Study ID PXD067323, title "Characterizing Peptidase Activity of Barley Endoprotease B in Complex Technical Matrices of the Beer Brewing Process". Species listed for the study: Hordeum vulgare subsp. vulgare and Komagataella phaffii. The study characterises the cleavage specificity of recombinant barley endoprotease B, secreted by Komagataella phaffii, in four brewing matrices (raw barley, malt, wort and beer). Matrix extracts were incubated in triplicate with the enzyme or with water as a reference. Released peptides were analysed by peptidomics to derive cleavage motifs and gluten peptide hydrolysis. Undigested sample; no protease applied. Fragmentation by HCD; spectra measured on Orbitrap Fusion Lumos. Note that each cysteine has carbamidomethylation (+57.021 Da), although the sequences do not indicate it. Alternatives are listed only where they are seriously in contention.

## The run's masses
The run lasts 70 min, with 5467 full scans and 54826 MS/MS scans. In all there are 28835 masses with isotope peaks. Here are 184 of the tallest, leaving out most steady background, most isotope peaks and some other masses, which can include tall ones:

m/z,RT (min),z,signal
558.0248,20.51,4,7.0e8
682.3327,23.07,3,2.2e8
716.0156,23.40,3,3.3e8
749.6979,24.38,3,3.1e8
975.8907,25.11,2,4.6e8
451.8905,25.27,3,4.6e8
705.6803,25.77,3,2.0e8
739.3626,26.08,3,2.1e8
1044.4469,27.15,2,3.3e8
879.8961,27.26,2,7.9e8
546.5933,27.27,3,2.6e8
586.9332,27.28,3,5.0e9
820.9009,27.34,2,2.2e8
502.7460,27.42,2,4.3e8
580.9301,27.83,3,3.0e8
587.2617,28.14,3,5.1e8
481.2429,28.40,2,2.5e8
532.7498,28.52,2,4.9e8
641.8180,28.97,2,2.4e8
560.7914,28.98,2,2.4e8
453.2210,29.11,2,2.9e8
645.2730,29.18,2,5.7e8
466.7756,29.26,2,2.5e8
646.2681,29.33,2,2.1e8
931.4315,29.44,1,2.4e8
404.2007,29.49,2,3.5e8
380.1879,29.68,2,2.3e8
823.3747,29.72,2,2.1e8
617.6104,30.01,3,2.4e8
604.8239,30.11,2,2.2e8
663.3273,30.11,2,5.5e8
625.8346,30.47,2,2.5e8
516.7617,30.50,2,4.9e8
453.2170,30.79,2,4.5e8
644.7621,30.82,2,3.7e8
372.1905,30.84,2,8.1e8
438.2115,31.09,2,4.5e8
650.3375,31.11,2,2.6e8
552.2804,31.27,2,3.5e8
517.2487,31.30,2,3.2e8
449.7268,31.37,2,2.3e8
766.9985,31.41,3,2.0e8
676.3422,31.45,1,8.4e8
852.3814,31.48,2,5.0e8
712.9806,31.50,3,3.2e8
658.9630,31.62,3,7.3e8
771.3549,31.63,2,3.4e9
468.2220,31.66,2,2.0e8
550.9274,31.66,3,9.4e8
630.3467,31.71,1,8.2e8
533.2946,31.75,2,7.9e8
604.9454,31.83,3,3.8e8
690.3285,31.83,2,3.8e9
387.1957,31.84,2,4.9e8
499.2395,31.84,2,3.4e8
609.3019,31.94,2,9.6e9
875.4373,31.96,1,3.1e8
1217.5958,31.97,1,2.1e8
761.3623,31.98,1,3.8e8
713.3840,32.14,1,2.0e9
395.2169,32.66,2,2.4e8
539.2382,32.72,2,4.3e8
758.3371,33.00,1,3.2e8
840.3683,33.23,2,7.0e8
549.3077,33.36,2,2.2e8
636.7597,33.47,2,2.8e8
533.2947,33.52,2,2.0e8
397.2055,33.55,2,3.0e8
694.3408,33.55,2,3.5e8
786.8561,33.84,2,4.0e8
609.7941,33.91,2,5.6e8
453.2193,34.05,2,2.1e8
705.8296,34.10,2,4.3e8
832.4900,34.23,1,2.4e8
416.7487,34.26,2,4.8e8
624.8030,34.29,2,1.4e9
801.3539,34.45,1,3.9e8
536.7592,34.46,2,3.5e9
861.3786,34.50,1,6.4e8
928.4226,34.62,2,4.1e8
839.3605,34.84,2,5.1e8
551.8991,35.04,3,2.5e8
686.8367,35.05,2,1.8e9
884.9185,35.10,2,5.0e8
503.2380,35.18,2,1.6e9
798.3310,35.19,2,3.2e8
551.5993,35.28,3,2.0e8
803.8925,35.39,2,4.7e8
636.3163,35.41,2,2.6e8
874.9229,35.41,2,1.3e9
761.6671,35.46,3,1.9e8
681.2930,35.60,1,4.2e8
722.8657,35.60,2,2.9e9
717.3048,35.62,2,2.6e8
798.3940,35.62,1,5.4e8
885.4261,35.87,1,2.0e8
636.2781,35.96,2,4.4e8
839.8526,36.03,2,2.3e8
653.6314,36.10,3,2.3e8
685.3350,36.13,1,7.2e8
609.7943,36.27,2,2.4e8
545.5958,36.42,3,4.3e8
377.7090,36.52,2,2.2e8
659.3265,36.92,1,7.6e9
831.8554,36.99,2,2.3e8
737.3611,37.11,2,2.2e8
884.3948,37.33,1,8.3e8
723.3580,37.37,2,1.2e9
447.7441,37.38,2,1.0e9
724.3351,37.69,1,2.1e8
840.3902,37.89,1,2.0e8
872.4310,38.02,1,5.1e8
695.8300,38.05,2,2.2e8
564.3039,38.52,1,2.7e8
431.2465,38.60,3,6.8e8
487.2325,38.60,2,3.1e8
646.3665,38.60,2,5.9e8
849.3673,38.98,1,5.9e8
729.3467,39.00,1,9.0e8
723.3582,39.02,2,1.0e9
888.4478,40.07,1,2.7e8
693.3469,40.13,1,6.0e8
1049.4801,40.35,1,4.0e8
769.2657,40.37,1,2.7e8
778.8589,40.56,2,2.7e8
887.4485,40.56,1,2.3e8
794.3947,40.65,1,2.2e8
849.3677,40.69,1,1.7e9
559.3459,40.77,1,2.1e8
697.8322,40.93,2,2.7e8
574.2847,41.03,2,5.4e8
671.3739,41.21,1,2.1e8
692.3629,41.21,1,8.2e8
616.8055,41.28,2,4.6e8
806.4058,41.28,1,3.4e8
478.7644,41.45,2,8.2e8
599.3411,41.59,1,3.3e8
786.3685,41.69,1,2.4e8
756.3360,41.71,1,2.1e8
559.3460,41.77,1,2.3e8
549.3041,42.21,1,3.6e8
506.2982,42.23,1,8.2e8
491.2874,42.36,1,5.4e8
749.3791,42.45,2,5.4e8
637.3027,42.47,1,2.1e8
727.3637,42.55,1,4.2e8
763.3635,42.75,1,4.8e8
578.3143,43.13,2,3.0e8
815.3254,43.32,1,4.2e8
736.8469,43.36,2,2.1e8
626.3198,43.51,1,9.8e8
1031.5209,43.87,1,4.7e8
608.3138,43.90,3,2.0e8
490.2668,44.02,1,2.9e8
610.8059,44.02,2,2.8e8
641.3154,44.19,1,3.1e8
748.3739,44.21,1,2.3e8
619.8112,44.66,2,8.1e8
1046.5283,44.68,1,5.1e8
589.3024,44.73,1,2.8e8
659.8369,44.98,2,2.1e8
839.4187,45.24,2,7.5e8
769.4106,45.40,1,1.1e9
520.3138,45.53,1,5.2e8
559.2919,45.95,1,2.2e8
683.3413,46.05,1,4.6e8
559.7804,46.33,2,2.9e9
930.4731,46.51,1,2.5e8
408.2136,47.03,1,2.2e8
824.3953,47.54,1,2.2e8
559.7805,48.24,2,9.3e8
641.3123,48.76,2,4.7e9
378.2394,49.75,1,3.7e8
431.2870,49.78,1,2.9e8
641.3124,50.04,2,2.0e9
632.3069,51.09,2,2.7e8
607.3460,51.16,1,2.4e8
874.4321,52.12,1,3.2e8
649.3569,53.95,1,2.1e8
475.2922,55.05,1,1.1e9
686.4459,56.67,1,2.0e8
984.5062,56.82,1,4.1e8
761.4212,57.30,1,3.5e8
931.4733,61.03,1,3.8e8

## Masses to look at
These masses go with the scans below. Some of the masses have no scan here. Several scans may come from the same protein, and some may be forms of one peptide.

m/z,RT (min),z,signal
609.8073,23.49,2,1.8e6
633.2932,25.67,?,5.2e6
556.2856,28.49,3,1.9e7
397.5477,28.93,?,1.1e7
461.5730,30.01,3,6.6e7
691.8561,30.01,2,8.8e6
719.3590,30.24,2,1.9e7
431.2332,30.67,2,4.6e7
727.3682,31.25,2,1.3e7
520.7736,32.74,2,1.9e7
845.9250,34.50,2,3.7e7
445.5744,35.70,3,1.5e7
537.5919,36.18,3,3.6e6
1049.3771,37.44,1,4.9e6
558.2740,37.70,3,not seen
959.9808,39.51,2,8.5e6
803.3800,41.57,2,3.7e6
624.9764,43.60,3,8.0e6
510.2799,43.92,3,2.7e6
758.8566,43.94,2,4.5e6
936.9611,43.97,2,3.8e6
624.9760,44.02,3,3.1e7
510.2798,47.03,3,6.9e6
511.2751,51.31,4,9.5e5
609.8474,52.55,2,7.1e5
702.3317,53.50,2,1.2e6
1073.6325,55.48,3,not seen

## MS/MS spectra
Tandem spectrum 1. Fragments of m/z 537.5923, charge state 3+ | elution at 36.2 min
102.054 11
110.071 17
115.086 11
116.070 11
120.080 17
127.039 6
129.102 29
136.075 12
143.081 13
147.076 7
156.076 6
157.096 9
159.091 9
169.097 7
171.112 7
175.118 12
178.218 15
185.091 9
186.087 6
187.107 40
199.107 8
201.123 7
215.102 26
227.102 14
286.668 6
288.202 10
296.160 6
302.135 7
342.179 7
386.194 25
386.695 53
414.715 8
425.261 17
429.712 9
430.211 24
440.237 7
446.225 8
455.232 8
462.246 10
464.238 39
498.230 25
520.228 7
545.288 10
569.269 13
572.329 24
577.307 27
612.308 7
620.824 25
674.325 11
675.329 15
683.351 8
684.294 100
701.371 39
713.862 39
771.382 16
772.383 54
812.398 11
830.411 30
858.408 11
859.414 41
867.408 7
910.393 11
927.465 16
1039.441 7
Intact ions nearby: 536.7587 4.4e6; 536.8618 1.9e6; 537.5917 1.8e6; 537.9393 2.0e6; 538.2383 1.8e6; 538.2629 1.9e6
Putative peptide: RPEDADPEEFHIR
Conf.: confident, 99%
Other contenders: none
Annotated peaks:
mz,ion
102.054,E immonium
110.071,H immonium
120.080,F immonium
175.118,y1
286.668,y4++
288.202,y2
425.261,y3
455.232,y7-H2O++
464.238,y7++
498.230,b4
569.269,b5
572.329,y4
684.294,b6
701.371,y5
812.398,y6-H2O
830.411,y6
910.393,b8
927.465,y7
1039.441,b9

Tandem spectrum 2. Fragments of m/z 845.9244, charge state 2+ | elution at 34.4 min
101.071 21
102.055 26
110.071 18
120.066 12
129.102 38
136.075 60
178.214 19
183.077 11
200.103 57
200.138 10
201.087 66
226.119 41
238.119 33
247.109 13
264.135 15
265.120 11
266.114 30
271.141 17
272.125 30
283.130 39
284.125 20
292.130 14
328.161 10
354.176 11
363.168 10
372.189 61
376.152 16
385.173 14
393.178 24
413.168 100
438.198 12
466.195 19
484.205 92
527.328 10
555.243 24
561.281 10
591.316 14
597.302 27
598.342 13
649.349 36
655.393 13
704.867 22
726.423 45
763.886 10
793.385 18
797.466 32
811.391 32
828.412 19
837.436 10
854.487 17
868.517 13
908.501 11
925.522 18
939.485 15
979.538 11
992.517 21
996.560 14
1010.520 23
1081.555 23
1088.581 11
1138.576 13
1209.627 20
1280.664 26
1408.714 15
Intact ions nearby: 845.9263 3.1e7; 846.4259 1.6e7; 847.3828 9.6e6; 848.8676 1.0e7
Putative peptide: [-17.0265]-QTAEAAKQKAAGAAQYT
Conf.: confident, 99%
Other contenders: none
Annotated peaks:
mz,ion
101.071,Q immonium
102.055,y1-H2O
120.066,y1
136.075,Y immonium
183.077,int(AE-H2O)
200.103,int(AQ)
200.138,int(AK)
201.087,int(AE)
264.135,int(QY-CO)
265.120,y2-H2O
266.114,b3-H2O
271.141,int(AAQ)
272.125,int(AEA)
283.130,y2
284.125,b3
292.130,int(QY)
328.161,int(GAAQ)
363.168,int(AQY)
385.173,a4
393.178,y3-H2O
413.168,b4
466.195,b5-H2O
484.205,b5
555.243,b6
561.281,b12-NH3++
704.867,b15++
793.385,b8-H2O
811.391,b8
939.485,b9
992.517,b10-H2O
1010.520,b10
1081.555,b11
1138.576,b12
1209.627,b13
1280.664,b14
1408.714,b15

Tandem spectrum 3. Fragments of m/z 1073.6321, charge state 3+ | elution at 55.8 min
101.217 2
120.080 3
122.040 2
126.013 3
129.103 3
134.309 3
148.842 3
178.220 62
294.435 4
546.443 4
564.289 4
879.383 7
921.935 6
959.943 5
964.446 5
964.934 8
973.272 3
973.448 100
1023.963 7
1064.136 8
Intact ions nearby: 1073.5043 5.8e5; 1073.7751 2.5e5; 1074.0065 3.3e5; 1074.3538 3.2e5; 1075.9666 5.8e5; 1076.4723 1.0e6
Putative peptide: no peptide assigned

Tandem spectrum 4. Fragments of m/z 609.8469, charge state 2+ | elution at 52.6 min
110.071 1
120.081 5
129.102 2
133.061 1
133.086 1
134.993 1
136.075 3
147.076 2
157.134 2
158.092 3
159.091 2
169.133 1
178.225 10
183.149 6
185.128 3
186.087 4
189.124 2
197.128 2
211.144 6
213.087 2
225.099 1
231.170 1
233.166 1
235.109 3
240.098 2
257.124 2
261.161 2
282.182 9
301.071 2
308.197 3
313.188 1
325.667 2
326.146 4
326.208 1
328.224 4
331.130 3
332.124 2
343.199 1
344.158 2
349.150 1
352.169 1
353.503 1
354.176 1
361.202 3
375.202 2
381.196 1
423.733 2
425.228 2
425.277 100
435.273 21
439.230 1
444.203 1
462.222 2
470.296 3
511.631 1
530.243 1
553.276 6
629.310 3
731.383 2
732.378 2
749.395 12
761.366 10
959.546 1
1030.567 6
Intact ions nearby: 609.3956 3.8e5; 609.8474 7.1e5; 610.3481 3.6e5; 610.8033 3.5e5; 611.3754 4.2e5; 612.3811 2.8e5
Putative peptide: SHTLNPVPIAIG
Conf.: confident, 99%
Other contenders: none
Annotated peaks:
mz,ion
110.071,H immonium
189.124,y2
225.099,b2
325.667,b6++
326.146,b3
375.202,b7++
423.733,b8++
439.230,b4
470.296,y5
553.276,b5
731.383,b7-H2O
732.378,b7-NH3
749.395,b7
959.546,b9
1030.567,b10

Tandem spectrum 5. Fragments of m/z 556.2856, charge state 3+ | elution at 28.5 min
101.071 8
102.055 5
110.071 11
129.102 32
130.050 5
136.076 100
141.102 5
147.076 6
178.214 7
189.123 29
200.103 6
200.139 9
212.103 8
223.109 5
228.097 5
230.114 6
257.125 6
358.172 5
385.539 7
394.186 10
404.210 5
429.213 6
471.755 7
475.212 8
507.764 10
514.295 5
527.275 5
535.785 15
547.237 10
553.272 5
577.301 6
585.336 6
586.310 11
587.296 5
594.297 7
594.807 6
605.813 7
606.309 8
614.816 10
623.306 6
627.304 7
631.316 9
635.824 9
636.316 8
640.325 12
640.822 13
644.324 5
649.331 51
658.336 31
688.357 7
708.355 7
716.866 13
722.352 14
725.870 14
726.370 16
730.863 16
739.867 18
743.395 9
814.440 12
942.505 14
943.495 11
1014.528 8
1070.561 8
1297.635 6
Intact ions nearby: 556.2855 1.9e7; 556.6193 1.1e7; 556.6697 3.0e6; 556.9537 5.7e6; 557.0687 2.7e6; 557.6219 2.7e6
Putative peptide: AKDKAAGTAQQTGSYIG
Conf.: confident, 99%
Other contenders: none
Annotated peaks:
mz,ion
101.071,Q immonium
136.076,Y immonium
189.123,y2
200.103,int(AQ)
200.139,b2
212.103,int(QT-H2O)
230.114,int(QT)
257.125,int(QQ)
358.172,int(QQT)
429.213,int(TAQQ)
471.755,b10++
514.295,b5
527.275,b11-NH3++
535.785,b11++
577.301,b12-H2O++
585.336,b6
586.310,b12++
605.813,b13-H2O++
606.309,b13-NH3++
614.816,b13++
649.331,b14-H2O++
658.336,b14++
726.370,b8-NH3
730.863,b15-H2O++
739.867,b15++
743.395,b8
814.440,b9
942.505,b10
1070.561,b11
1297.635,b14-H2O

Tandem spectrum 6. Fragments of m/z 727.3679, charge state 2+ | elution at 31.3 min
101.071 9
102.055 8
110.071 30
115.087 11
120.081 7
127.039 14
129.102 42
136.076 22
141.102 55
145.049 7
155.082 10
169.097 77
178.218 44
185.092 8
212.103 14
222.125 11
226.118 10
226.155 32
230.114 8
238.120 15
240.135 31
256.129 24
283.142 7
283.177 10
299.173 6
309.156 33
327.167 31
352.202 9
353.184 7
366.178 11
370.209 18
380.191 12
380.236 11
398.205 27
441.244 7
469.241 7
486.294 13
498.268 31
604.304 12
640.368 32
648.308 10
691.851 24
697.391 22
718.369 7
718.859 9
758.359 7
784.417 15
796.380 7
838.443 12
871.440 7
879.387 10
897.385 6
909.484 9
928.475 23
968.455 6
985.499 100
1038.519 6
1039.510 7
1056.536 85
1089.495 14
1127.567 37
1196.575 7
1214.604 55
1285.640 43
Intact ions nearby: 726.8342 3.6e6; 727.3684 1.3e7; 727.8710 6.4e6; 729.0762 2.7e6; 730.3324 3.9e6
Putative peptide: APASAAGGSSGPGPKIE
Conf.: confident, 99%
Other contenders: none
Annotated peaks:
mz,ion
102.055,E immonium
141.102,a2
155.082,int(GP)
169.097,b2
212.103,int(GPG)
222.125,b3-H2O
226.155,int(PK)
230.114,int(ASA)
238.120,int(PAS-H2O)
240.135,b3
256.129,int(PAS)
283.177,int(GPK)
299.173,a4
309.156,b4-H2O
327.167,b4
370.209,a5
380.191,b5-H2O
398.205,b5
441.244,a6
469.241,b6
486.294,y4
640.368,y6
691.851,y16++
697.391,y7
718.369,parent-H2O++
718.859,parent-NH3++
784.417,y8
928.475,y10
968.455,b13
985.499,y11
1038.519,y12-H2O
1039.510,y12-NH3
1056.536,y12
1127.567,y13
1214.604,y14
1285.640,y15

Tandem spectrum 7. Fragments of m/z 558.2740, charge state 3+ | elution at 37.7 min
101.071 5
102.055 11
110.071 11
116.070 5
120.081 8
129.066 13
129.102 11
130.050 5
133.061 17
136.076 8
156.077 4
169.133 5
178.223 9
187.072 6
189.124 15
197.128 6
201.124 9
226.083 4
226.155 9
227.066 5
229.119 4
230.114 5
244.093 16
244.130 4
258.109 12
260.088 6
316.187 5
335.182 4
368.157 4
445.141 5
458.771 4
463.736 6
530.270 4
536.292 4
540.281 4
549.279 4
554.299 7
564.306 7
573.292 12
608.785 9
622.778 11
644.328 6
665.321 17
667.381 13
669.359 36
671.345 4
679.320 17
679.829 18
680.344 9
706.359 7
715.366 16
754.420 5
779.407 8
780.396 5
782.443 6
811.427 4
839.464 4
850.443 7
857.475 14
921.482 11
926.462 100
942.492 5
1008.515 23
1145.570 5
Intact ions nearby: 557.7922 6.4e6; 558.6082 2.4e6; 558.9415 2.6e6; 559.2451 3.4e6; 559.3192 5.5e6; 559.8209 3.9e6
Putative peptide: DQAAAAHSAASQEIFR
Conf.: confident, 99%
Other contenders: none
Annotated peaks:
mz,ion
101.071,Q immonium
102.055,E immonium
110.071,H immonium
120.081,F immonium
226.083,b2-H2O
227.066,b2-NH3
230.114,int(SAA)
244.093,b2
368.157,b4-H2O
573.292,y10++
644.328,y12++
706.359,y14-H2O++
715.366,y14++
779.407,y6
850.443,y7
921.482,y8
1008.515,y9
1145.570,y10

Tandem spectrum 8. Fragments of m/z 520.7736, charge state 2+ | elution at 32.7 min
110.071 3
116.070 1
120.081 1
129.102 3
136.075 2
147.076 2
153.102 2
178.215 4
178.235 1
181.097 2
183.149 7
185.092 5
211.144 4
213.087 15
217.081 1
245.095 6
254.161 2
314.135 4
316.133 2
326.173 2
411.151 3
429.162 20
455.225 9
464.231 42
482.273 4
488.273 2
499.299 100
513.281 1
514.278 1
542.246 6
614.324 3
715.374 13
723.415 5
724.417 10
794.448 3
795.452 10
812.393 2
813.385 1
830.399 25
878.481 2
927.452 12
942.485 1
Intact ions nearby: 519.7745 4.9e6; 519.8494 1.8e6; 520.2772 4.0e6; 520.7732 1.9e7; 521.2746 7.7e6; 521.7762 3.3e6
Putative peptide: LPDTDPRVQ
Conf.: confident, 98%
Other contenders: none
Annotated peaks:
mz,ion
147.076,y1
183.149,a2
185.092,int(PD-CO)
211.144,b2
213.087,int(PD)
217.081,int(DT)
254.161,int(PR)
314.135,int(PDT)
326.173,b3
429.162,int(PDTD)
455.225,y8-H2O++
464.231,y8++
482.273,y4-NH3
499.299,y4
542.246,b5
614.324,y5
715.374,y6
812.393,y7-H2O
830.399,y7
927.452,y8

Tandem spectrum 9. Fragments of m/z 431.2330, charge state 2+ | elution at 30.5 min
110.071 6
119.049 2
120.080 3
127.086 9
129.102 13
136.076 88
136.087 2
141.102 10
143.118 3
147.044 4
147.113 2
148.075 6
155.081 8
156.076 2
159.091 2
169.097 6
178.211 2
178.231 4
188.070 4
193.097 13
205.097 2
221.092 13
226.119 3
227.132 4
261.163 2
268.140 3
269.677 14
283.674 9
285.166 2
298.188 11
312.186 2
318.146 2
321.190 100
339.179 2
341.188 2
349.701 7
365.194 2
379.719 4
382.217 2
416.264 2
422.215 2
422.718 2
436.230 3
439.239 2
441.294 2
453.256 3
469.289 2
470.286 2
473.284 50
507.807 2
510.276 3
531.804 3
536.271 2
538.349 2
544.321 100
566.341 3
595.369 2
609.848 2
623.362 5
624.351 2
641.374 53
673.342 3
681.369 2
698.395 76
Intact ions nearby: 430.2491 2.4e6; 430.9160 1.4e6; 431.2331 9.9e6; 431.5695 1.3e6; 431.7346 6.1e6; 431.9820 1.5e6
Putative peptide: YGPAGRAIG
Conf.: fairly confident, 95%
Other contenders: none
Annotated peaks:
mz,ion
127.086,int(GP-CO)
136.076,Y immonium
141.102,int(PA-CO)
155.081,int(GP)
169.097,int(PA)
193.097,a2
221.092,b2
226.119,int(GPA)
285.166,int(AGR)
318.146,b3
321.190,y7++
341.188,y8-NH3++
349.701,y8++
382.217,int(PAGR)
416.264,y4
422.718,parent-NH3++
453.256,int(PAGRA)
473.284,y5
544.321,y6
566.341,int(PAGRAI)
624.351,y7-NH3
641.374,y7
673.342,b7
681.369,y8-NH3
698.395,y8

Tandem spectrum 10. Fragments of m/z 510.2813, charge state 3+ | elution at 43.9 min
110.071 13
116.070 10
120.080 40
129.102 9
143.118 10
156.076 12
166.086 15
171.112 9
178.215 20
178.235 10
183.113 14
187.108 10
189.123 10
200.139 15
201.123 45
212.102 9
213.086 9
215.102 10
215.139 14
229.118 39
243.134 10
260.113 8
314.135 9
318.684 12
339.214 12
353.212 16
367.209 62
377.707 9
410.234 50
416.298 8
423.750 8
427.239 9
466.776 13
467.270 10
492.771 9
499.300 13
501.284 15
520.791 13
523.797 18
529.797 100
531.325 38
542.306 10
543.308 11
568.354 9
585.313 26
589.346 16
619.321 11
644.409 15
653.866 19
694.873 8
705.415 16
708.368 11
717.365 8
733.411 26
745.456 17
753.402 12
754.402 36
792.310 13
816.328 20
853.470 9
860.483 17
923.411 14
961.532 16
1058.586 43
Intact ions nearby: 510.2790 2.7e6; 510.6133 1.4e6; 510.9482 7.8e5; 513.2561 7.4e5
Putative peptide: IDIEPTDTIDRIK
Conf.: confident, 99%
Other contenders: none
Annotated peaks:
mz,ion
129.102,y1-H2O
200.139,y3-NH3++
201.123,a2
229.118,b2
314.135,int(PTD)
416.298,y3
520.791,y9-H2O++
529.797,y9++
531.325,y4
585.313,y10-H2O++
644.409,y5
708.368,y12++
745.456,y6
860.483,y7
961.532,y8
1058.586,y9

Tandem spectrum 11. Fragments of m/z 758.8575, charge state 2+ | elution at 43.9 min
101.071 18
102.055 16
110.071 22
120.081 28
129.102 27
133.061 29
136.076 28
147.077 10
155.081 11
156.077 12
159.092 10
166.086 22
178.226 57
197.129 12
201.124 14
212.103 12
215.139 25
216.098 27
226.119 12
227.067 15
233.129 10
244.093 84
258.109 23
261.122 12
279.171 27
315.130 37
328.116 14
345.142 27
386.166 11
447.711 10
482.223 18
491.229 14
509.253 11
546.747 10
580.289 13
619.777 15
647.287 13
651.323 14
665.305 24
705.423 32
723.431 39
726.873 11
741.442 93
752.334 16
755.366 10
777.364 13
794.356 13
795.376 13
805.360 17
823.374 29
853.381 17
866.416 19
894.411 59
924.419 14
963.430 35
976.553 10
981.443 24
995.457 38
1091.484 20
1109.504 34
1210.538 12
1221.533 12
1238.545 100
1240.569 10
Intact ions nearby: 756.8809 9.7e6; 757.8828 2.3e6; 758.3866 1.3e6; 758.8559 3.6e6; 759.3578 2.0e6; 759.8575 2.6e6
Putative peptide: DQAAAAHSAASQEIF
Conf.: confident, 99%
Other contenders: none
Annotated peaks:
mz,ion
101.071,Q immonium
102.055,E immonium
110.071,H immonium
120.081,F immonium
166.086,y1
216.098,a2
227.067,b2-NH3
244.093,b2
258.109,int(QE)
279.171,y2
315.130,b3
345.142,int(SQE)
386.166,b4
447.711,b10++
482.223,b11-H2O++
491.229,b11++
546.747,b12-NH3++
619.777,b13++
647.287,b7-H2O
665.305,b7
752.334,b8
795.376,a9
805.360,b9-H2O
823.374,b9
866.416,a10
894.411,b10
963.430,b11-H2O
981.443,b11
1091.484,b12-H2O
1109.504,b12
1221.533,b13-NH3
1238.545,b13

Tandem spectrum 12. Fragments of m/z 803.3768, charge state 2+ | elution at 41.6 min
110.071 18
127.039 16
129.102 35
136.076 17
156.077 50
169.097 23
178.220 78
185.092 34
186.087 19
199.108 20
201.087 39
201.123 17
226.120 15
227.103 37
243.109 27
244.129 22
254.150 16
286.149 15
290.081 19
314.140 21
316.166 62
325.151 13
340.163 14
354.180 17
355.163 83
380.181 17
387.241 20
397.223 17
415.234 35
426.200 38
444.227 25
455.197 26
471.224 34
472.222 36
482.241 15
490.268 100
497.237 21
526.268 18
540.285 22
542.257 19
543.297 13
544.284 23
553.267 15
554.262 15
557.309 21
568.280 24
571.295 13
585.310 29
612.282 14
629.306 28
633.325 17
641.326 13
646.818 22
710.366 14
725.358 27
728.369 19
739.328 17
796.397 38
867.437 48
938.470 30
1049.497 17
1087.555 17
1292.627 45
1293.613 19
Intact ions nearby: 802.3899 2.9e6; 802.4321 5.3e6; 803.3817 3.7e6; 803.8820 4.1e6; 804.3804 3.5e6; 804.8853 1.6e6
Putative peptide: [+42.0106]-AAEPEQAAAAQEAAVH
Conf.: confident, 99%
Other contenders: none
Annotated peaks:
mz,ion
110.071,H immonium
156.077,y1
185.092,b2
314.140,b3
355.163,int(PEQ)
397.223,y4
426.200,int(PEQA)
497.237,int(PEQAA)
526.268,y5
646.818,y13++
725.358,y7
739.328,b7
796.397,y8
867.437,y9
938.470,y10
1049.497,y11-NH3
1292.627,y13

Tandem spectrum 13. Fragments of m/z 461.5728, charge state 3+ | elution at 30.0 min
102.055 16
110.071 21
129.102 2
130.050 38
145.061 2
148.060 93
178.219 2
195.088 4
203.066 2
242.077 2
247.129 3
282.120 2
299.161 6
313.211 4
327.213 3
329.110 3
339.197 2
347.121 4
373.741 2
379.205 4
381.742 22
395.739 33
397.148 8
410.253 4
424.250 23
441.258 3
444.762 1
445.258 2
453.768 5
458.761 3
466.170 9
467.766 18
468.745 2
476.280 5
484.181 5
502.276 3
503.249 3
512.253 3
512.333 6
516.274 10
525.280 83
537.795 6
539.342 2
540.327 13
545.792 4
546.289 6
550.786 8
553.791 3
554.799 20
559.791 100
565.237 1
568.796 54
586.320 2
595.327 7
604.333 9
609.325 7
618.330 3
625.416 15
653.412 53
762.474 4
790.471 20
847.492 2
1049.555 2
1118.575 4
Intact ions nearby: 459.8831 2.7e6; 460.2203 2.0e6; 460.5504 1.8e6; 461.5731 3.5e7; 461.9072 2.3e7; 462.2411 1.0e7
Putative peptide: IGRNVIHGSDSVE
Conf.: confident, 99%
Other contenders: none
Annotated peaks:
mz,ion
102.055,E immonium
110.071,H immonium
130.050,y1-H2O
145.061,int(GS)
148.060,y1
195.088,int(HG)
203.066,int(SD)
247.129,y2
282.120,int(HGS)
327.213,b3
347.121,int(GSDS)
395.739,b7++
397.148,int(HGSD)
424.250,b8++
441.258,b4
458.761,b9-H2O++
467.766,b9++
512.333,a5
516.274,b10-H2O++
525.280,b10++
540.327,b5
559.791,b11-H2O++
568.796,b11++
609.325,b12-H2O++
618.330,b12++
625.416,a6
653.412,b6
762.474,a7
790.471,b7
847.492,b8
1049.555,b10
1118.575,b11-H2O

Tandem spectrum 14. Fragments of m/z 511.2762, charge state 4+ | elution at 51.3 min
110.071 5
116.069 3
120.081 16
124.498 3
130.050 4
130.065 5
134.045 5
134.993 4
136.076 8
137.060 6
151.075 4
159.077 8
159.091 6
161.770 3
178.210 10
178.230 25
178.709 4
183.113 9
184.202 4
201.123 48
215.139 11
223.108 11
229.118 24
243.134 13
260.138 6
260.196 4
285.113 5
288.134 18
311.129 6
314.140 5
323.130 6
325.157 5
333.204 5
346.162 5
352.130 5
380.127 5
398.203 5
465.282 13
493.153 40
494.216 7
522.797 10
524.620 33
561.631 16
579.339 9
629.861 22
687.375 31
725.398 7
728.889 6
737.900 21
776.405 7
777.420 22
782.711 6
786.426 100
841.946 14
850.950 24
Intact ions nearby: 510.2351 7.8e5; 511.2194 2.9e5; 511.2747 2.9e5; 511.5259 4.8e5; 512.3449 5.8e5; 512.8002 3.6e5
Putative peptide: IDIEPTDTIDRIKERVE
Conf.: confident, 99%
Other contenders: none
Annotated peaks:
mz,ion
130.050,y1-H2O
201.123,a2
215.139,int(TI)
229.118,b2
243.134,int(IE)
465.282,y7++
522.797,y8++
524.620,y13+++
579.339,y9++
629.861,y10++
687.375,y11++
728.889,y12-H2O++
737.900,y12++
777.420,y13-H2O++
786.426,y13++
841.946,y14-H2O++
850.950,y14++

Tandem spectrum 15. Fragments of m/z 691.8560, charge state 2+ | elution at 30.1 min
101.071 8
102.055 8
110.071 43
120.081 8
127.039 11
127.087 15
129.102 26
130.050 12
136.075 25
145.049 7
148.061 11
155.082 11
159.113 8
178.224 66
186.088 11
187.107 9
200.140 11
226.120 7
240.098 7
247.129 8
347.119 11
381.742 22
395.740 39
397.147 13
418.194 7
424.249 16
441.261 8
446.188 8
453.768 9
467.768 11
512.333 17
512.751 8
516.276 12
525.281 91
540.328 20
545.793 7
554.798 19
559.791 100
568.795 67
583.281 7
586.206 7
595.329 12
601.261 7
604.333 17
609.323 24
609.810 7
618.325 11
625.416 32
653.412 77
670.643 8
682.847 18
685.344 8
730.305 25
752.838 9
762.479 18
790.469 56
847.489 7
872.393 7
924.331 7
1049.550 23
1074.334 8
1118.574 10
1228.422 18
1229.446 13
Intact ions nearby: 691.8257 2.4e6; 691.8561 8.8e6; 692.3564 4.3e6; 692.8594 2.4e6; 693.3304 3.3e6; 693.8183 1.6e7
The same neutral mass as scan 13, at another charge and at about the same time. Shared peaks include scan 13's b8++, b9++, b10, b10++, b11++, b12++, y1 and y2.
Putative peptide: IGRNVIHGSDSVE
Conf.: confident, 99%
Other contenders: none
Annotated peaks:
mz,ion
102.055,E immonium
110.071,H immonium
130.050,y1-H2O
148.061,y1
159.113,int(SV-CO)
187.107,int(SV)
247.129,y2
347.119,int(GSDS)
395.740,b7++
397.147,int(HGSD)
424.249,b8++
441.261,b4
467.768,b9++
512.333,a5
516.276,b10-H2O++
525.281,b10++
540.328,b5
559.791,b11-H2O++
568.795,b11++
609.323,b12-H2O++
609.810,b12-NH3++
618.325,b12++
625.416,a6
653.412,b6
682.847,parent-H2O++
730.305,y7
762.479,a7
790.469,b7
847.489,b8
1049.550,b10
1118.574,b11-H2O

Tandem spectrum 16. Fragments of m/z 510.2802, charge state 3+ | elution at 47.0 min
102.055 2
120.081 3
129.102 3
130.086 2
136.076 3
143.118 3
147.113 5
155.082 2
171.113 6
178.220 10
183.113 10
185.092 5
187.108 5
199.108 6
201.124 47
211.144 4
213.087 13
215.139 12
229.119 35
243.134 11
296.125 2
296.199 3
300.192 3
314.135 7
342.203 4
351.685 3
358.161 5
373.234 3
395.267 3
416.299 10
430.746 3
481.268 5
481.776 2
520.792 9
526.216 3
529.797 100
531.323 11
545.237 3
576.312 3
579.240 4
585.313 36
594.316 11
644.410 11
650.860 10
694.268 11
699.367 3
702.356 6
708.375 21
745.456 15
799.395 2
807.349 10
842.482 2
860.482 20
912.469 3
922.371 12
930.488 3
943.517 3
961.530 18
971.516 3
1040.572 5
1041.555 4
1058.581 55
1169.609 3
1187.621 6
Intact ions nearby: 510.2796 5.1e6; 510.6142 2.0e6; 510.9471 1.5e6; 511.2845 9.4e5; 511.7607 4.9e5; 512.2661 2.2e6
The same precursor as scan 10, but 3 min later. Recurring here: scan 10's y4, y5, y6, y7, y8, y9, y9++ and y12++.
Putative peptide: IDIEPTDTIDRIK
Conf.: confident, 99%
Other contenders: none
Annotated peaks:
mz,ion
102.055,E immonium
129.102,y1-H2O
130.086,y1-NH3
147.113,y1
171.113,int(PT-CO)
199.108,int(PT)
201.124,a2
215.139,int(TI)
229.119,b2
243.134,int(IE)
296.125,int(PTD-H2O)
314.135,int(PTD)
342.203,b3
358.161,int(DIE)
373.234,y6++
416.299,y3
430.746,y7++
481.268,y8++
520.792,y9-H2O++
529.797,y9++
531.323,y4
585.313,y10-H2O++
594.316,y10++
644.410,y5
650.860,y11++
699.367,y12-H2O++
708.375,y12++
745.456,y6
842.482,y7-H2O
860.482,y7
943.517,y8-H2O
961.530,y8
1040.572,y9-H2O
1041.555,y9-NH3
1058.581,y9
1169.609,y10-H2O
1187.621,y10

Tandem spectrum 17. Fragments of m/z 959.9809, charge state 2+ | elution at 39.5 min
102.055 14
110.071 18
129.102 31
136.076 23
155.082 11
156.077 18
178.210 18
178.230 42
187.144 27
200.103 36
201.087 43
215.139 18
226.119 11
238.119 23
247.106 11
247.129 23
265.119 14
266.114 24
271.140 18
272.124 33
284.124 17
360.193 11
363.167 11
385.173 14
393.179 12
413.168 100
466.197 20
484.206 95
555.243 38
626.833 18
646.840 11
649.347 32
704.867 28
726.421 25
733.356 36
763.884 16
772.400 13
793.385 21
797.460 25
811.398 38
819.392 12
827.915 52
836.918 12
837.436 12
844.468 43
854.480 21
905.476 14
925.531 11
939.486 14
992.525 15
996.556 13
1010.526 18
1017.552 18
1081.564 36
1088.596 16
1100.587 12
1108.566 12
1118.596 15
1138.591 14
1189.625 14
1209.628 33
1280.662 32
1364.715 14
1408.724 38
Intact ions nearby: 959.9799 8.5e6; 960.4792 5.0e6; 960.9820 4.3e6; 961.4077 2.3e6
Against scan 2, the neutral mass is about 228.11 Da heavier. Shared peaks include scan 2's b9, b10, b11, b12, b13, b14, b15 and b15++.
Putative peptide: [-17.0265]-QTAEAAKQKAAGAAQYTID
Conf.: confident, 99%
Other contenders: none
Annotated peaks:
mz,ion
102.055,E immonium
136.076,Y immonium
187.144,int(TI-CO)
200.103,int(AQ)
201.087,int(AE)
215.139,int(TI)
247.129,y2
265.119,int(YT)
266.114,b3-H2O
271.140,int(AAQ)
272.124,int(AEA)
284.124,b3
363.167,int(AQY)
385.173,a4
393.179,int(QYT)
413.168,b4
466.197,b5-H2O
484.206,b5
555.243,b6
704.867,b15++
793.385,b8-H2O
811.398,b8
827.915,b17-H2O++
836.918,b17++
939.486,b9
992.525,b10-H2O
1010.526,b10
1081.564,b11
1108.566,y11
1138.591,b12
1209.628,b13
1280.662,b14
1364.715,y13
1408.724,b15

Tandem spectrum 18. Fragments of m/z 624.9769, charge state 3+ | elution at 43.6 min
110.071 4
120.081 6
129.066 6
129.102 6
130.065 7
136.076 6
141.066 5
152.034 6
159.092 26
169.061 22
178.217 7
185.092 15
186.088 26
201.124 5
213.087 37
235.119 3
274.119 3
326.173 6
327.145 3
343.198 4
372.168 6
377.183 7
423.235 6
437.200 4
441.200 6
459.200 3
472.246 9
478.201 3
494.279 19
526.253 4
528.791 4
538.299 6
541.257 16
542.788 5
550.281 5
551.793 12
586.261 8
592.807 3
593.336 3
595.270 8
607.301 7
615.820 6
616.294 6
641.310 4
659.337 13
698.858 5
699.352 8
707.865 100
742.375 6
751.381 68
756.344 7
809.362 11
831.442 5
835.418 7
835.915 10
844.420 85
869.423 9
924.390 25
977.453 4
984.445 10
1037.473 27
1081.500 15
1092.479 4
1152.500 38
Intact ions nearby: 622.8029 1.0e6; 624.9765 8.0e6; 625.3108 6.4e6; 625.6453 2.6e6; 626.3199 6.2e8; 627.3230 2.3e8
Putative peptide: GQWSPSGADRAAGRVPGFG
Conf.: confident, 99%
Other contenders: none
Annotated peaks:
mz,ion
120.081,F immonium
129.066,int(GA)
159.092,W immonium
169.061,b2-NH3
185.092,int(SP)
186.088,b2
274.119,int(WS)
372.168,b3
377.183,y4
459.200,b4
494.279,y10++
542.788,y11-H2O++
551.793,y11++
615.820,y13++
659.337,y14++
698.858,y15-H2O++
699.352,y15-NH3++
707.865,y15++
742.375,y16-H2O++
751.381,y16++
831.442,y9
835.418,y17-H2O++
835.915,y17-NH3++
844.420,y17++

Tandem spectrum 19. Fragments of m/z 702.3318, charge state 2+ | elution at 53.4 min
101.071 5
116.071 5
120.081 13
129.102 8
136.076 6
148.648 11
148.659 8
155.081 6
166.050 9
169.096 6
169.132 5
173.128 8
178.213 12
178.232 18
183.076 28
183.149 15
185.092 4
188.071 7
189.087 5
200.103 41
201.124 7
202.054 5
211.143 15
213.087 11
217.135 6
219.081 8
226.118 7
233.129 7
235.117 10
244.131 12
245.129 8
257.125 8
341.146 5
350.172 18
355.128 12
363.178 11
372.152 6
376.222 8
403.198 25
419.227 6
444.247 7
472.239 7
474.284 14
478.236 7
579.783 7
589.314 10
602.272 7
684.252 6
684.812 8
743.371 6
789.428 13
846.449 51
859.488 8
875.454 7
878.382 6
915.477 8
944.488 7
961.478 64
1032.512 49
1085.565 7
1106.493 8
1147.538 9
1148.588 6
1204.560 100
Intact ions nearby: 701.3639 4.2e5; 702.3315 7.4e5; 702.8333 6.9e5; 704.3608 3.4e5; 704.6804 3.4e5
Putative peptide: AQGDADGSLDRLW
Conf.: confident, 99%
Other contenders: none
Annotated peaks:
mz,ion
101.071,Q immonium
173.128,int(SL-CO)
183.076,b2-NH3
200.103,b2
201.124,int(SL)
257.125,b3
355.128,b4-NH3
372.152,b4
472.239,y8-H2O++
474.284,y3
589.314,y4
684.252,b8-H2O
789.428,y6
846.449,y7
961.478,y8
1032.512,y9
1147.538,y10
1204.560,y11

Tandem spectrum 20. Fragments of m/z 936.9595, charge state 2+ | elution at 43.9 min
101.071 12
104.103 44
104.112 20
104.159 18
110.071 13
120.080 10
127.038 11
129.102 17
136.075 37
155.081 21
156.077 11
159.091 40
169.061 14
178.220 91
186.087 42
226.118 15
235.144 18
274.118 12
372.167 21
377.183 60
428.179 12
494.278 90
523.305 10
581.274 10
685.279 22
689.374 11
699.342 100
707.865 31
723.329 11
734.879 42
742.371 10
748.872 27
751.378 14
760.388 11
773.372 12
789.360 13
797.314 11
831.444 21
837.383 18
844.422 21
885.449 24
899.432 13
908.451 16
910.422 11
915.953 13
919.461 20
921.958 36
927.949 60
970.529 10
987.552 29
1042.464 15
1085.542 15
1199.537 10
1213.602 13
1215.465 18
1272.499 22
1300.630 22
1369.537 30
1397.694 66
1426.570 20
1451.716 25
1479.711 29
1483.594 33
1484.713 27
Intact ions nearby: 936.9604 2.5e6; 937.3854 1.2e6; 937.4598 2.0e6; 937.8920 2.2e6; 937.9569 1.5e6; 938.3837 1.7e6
Same neutral mass as scan 18, in a different charge state and at about the same time. The peaks in common include scan 18's b2, b3, y4, y9, y10++, y15++, y16++ and y17++.
Putative peptide: GQWSPSGADRAAGRVPGFG
Conf.: confident, 99%
Other contenders: none
Annotated peaks:
mz,ion
101.071,Q immonium
120.080,F immonium
155.081,int(PG)
159.091,W immonium
169.061,b2-NH3
186.087,b2
274.118,int(WS)
372.167,b3
377.183,y4
428.179,int(PSGAD)
494.278,y10++
689.374,y7
699.342,b14++
707.865,y15++
742.371,y16-H2O++
748.872,b15++
751.378,y16++
831.444,y9
844.422,y17++
908.451,y18++
927.949,parent-H2O++
970.529,y10-NH3
987.552,y10
1042.464,b10
1085.542,y11-NH3
1213.602,y13-NH3
1300.630,y14-NH3
1479.711,b15-NH3
1484.713,y16-NH3

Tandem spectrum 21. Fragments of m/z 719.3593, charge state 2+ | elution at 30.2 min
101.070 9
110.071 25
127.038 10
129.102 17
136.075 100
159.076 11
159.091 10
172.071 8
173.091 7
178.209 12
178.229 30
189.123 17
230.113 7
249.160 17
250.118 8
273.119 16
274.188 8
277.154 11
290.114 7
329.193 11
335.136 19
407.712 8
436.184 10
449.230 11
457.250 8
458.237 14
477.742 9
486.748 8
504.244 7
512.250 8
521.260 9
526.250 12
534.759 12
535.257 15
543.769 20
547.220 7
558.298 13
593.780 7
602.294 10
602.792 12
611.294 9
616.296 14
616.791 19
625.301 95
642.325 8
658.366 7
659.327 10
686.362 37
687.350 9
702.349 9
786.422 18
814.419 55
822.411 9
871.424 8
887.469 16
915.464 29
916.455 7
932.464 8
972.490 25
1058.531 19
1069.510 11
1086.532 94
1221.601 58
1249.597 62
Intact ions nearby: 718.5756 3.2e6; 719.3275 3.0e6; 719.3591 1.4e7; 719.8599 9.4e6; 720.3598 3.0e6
Putative peptide: TARAGTQQTGNYIG
Conf.: confident, 99%
Other contenders: none
Annotated peaks:
mz,ion
101.070,Q immonium
136.075,Y immonium
159.076,int(GT)
172.071,int(GN)
173.091,b2
189.123,y2
230.113,int(TQ)
249.160,int(YI-CO)
273.119,int(TGN)
277.154,int(YI)
329.193,b3
335.136,int(GNY)
407.712,b8++
436.184,int(TGNY)
449.230,b9-H2O++
457.250,b5
458.237,b9++
477.742,b10-H2O++
486.748,b10++
534.759,b11-H2O++
535.257,b11-NH3++
543.769,b11++
558.298,b6
616.296,b12-H2O++
616.791,b12-NH3++
625.301,b12++
658.366,a7
686.362,b7
786.422,a8
814.419,b8
887.469,a9
915.464,b9
972.490,b10
1058.531,a11
1069.510,b11-NH3
1086.532,b11
1221.601,a12
1249.597,b12

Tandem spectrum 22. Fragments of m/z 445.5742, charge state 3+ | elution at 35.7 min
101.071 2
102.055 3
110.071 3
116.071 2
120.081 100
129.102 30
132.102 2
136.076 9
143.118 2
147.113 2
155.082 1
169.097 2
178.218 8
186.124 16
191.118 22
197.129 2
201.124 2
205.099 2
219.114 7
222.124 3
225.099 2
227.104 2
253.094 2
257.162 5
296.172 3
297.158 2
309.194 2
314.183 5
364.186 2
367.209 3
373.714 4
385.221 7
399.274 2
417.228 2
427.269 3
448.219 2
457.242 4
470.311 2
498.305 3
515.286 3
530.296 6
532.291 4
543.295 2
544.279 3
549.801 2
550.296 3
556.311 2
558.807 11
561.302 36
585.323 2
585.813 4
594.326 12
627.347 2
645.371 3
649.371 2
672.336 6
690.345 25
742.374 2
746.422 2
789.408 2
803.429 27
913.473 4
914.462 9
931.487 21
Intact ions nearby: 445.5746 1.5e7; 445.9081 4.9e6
Putative peptide: FAGKQLEDGRTL
Conf.: confident, 99%
Other contenders: none
Annotated peaks:
mz,ion
101.071,Q immonium
102.055,E immonium
120.081,F immonium
132.102,y1
186.124,y3-H2O++
191.118,a2
219.114,b2
257.162,int(KQ)
314.183,b6-H2O++
385.221,int(AGKQ)
427.269,int(GKQL)
457.242,y8-H2O++
530.296,y9++
532.291,b5
543.295,y5-H2O
544.279,y5-NH3
549.801,y10-H2O++
550.296,y10-NH3++
558.807,y10++
561.302,y5
585.323,y11-H2O++
585.813,y11-NH3++
594.326,y11++
645.371,b6
672.336,y6-H2O
690.345,y6
803.429,y7
913.473,y8-H2O
914.462,y8-NH3
931.487,y8

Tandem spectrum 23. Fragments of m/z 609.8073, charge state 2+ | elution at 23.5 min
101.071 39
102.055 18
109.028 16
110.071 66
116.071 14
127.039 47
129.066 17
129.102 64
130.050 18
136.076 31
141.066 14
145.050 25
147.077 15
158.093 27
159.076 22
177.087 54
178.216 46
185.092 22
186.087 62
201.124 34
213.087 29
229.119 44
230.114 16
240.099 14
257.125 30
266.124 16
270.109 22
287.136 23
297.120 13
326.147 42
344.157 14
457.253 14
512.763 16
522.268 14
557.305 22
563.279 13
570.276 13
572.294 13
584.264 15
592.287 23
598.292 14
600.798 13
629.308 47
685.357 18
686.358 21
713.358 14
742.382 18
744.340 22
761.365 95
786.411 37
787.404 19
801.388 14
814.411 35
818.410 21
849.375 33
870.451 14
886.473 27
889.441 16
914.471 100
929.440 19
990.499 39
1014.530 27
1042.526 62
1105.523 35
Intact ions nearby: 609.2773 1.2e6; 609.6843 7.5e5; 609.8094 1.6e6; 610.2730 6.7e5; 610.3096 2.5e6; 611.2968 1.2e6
Putative peptide: IDTARAGTQQTG
Conf.: confident, 99%
Other contenders: none
Annotated peaks:
mz,ion
101.071,Q immonium
159.076,y2-H2O
177.087,y2
201.124,a2
229.119,b2
230.114,int(AGT)
287.136,y3-H2O
512.763,b10-H2O++
557.305,b5
563.279,b11-H2O++
572.294,b11++
600.798,parent-H2O++
685.357,b7
786.411,b8
801.388,y8-NH3
818.410,y8
886.473,a9
889.441,y9
914.471,b9
990.499,y10
1014.530,a10
1042.526,b10
1105.523,y11

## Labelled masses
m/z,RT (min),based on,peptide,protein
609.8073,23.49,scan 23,IDTARAGTQQTG,Predicted protein (F2CRD9)
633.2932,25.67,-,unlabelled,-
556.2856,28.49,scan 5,AKDKAAGTAQQTGSYIG,Predicted protein (F2CRD9)
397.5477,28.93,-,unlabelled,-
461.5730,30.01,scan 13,IGRNVIHGSDSVE,Nucleoside diphosphate kinase (F2CXV3)
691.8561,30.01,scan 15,IGRNVIHGSDSVE,Nucleoside diphosphate kinase (F2CXV3)
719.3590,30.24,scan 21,TARAGTQQTGNYIG,Predicted protein (F2CRD9)
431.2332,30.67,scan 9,YGPAGRAIG,chitinase (F2EK36)
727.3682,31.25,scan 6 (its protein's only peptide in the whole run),APASAAGGSSGPGPKIE,Heat shock cognate 70 kDa protein (A0A8I6XR85) (rests on one peptide)
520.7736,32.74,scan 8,LPDTDPRVQ,Purple acid phosphatase (F2DF56)
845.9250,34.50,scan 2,[-17.0265]-QTAEAAKQKAAGAAQYT,Predicted protein (F2CRD9)
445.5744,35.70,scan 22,FAGKQLEDGRTL,Ubiquitin-like domain-containing protein (A0A8I6YNI8)
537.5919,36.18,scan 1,RPEDADPEEFHIR,Predicted protein (F2CYT7)
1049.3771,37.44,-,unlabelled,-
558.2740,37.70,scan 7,DQAAAAHSAASQEIFR,DUF7733 domain-containing protein (A0A8I6WUM9)
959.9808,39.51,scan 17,[-17.0265]-QTAEAAKQKAAGAAQYTID,Predicted protein (F2CRD9)
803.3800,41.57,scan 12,[+42.0106]-AAEPEQAAAAQEAAVH,Predicted protein (F2CYT7)
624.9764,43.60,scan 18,GQWSPSGADRAAGRVPGFG,chitinase (F2EK36)
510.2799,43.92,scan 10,IDIEPTDTIDRIK,Ubiquitin-like domain-containing protein (A0A8I6YNI8)
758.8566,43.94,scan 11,DQAAAAHSAASQEIF,DUF7733 domain-containing protein (A0A8I6WUM9)
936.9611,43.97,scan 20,GQWSPSGADRAAGRVPGFG,chitinase (F2EK36)
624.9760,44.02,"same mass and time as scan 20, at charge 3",GQWSPSGADRAAGRVPGFG,chitinase (F2EK36)
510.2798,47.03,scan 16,IDIEPTDTIDRIK,Ubiquitin-like domain-containing protein (A0A8I6YNI8)
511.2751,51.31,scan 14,IDIEPTDTIDRIKERVE,Ubiquitin-like domain-containing protein (A0A8I6YNI8)
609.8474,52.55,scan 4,SHTLNPVPIAIG,"phosphoglycerate mutase (2,3-diphosphoglycerate-independent) (F2CW31)"
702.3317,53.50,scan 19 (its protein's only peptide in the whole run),AQGDADGSLDRLW,40S ribosomal protein S21 (F2CS23) (rests on one peptide)
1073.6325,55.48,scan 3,unlabelled,-

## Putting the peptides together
- Scans 1 and 12: 2 peptides of Predicted protein (F2CYT7, Hordeum vulgare). These scans cover residues 32-47 and 53-65 of its 138 residues.
- Scans 2, 5, 17, 21 and 23: 5 peptides of Predicted protein (LOC123440157, F2CRD9, Hordeum vulgare). These scans cover residues 95-144 of its 225 residues.
- Scans 7 and 11: 2 peptides of DUF7733 domain-containing protein (LOC123430205, A0A8I6WUM9, Hordeum vulgare). These scans cover residues 86-101 of its 280 residues.
- Scans 9, 18 and 20: 2 peptides of chitinase (F2EK36, Hordeum vulgare). These scans cover residues 201-209 and 250-268 of its 319 residues.
- Scans 10, 14, 16 and 22: 3 peptides of Ubiquitin-like domain-containing protein (LOC123410501, A0A8I6YNI8, Hordeum vulgare). These scans cover residues 45-56 and 91-107 of its 153 residues.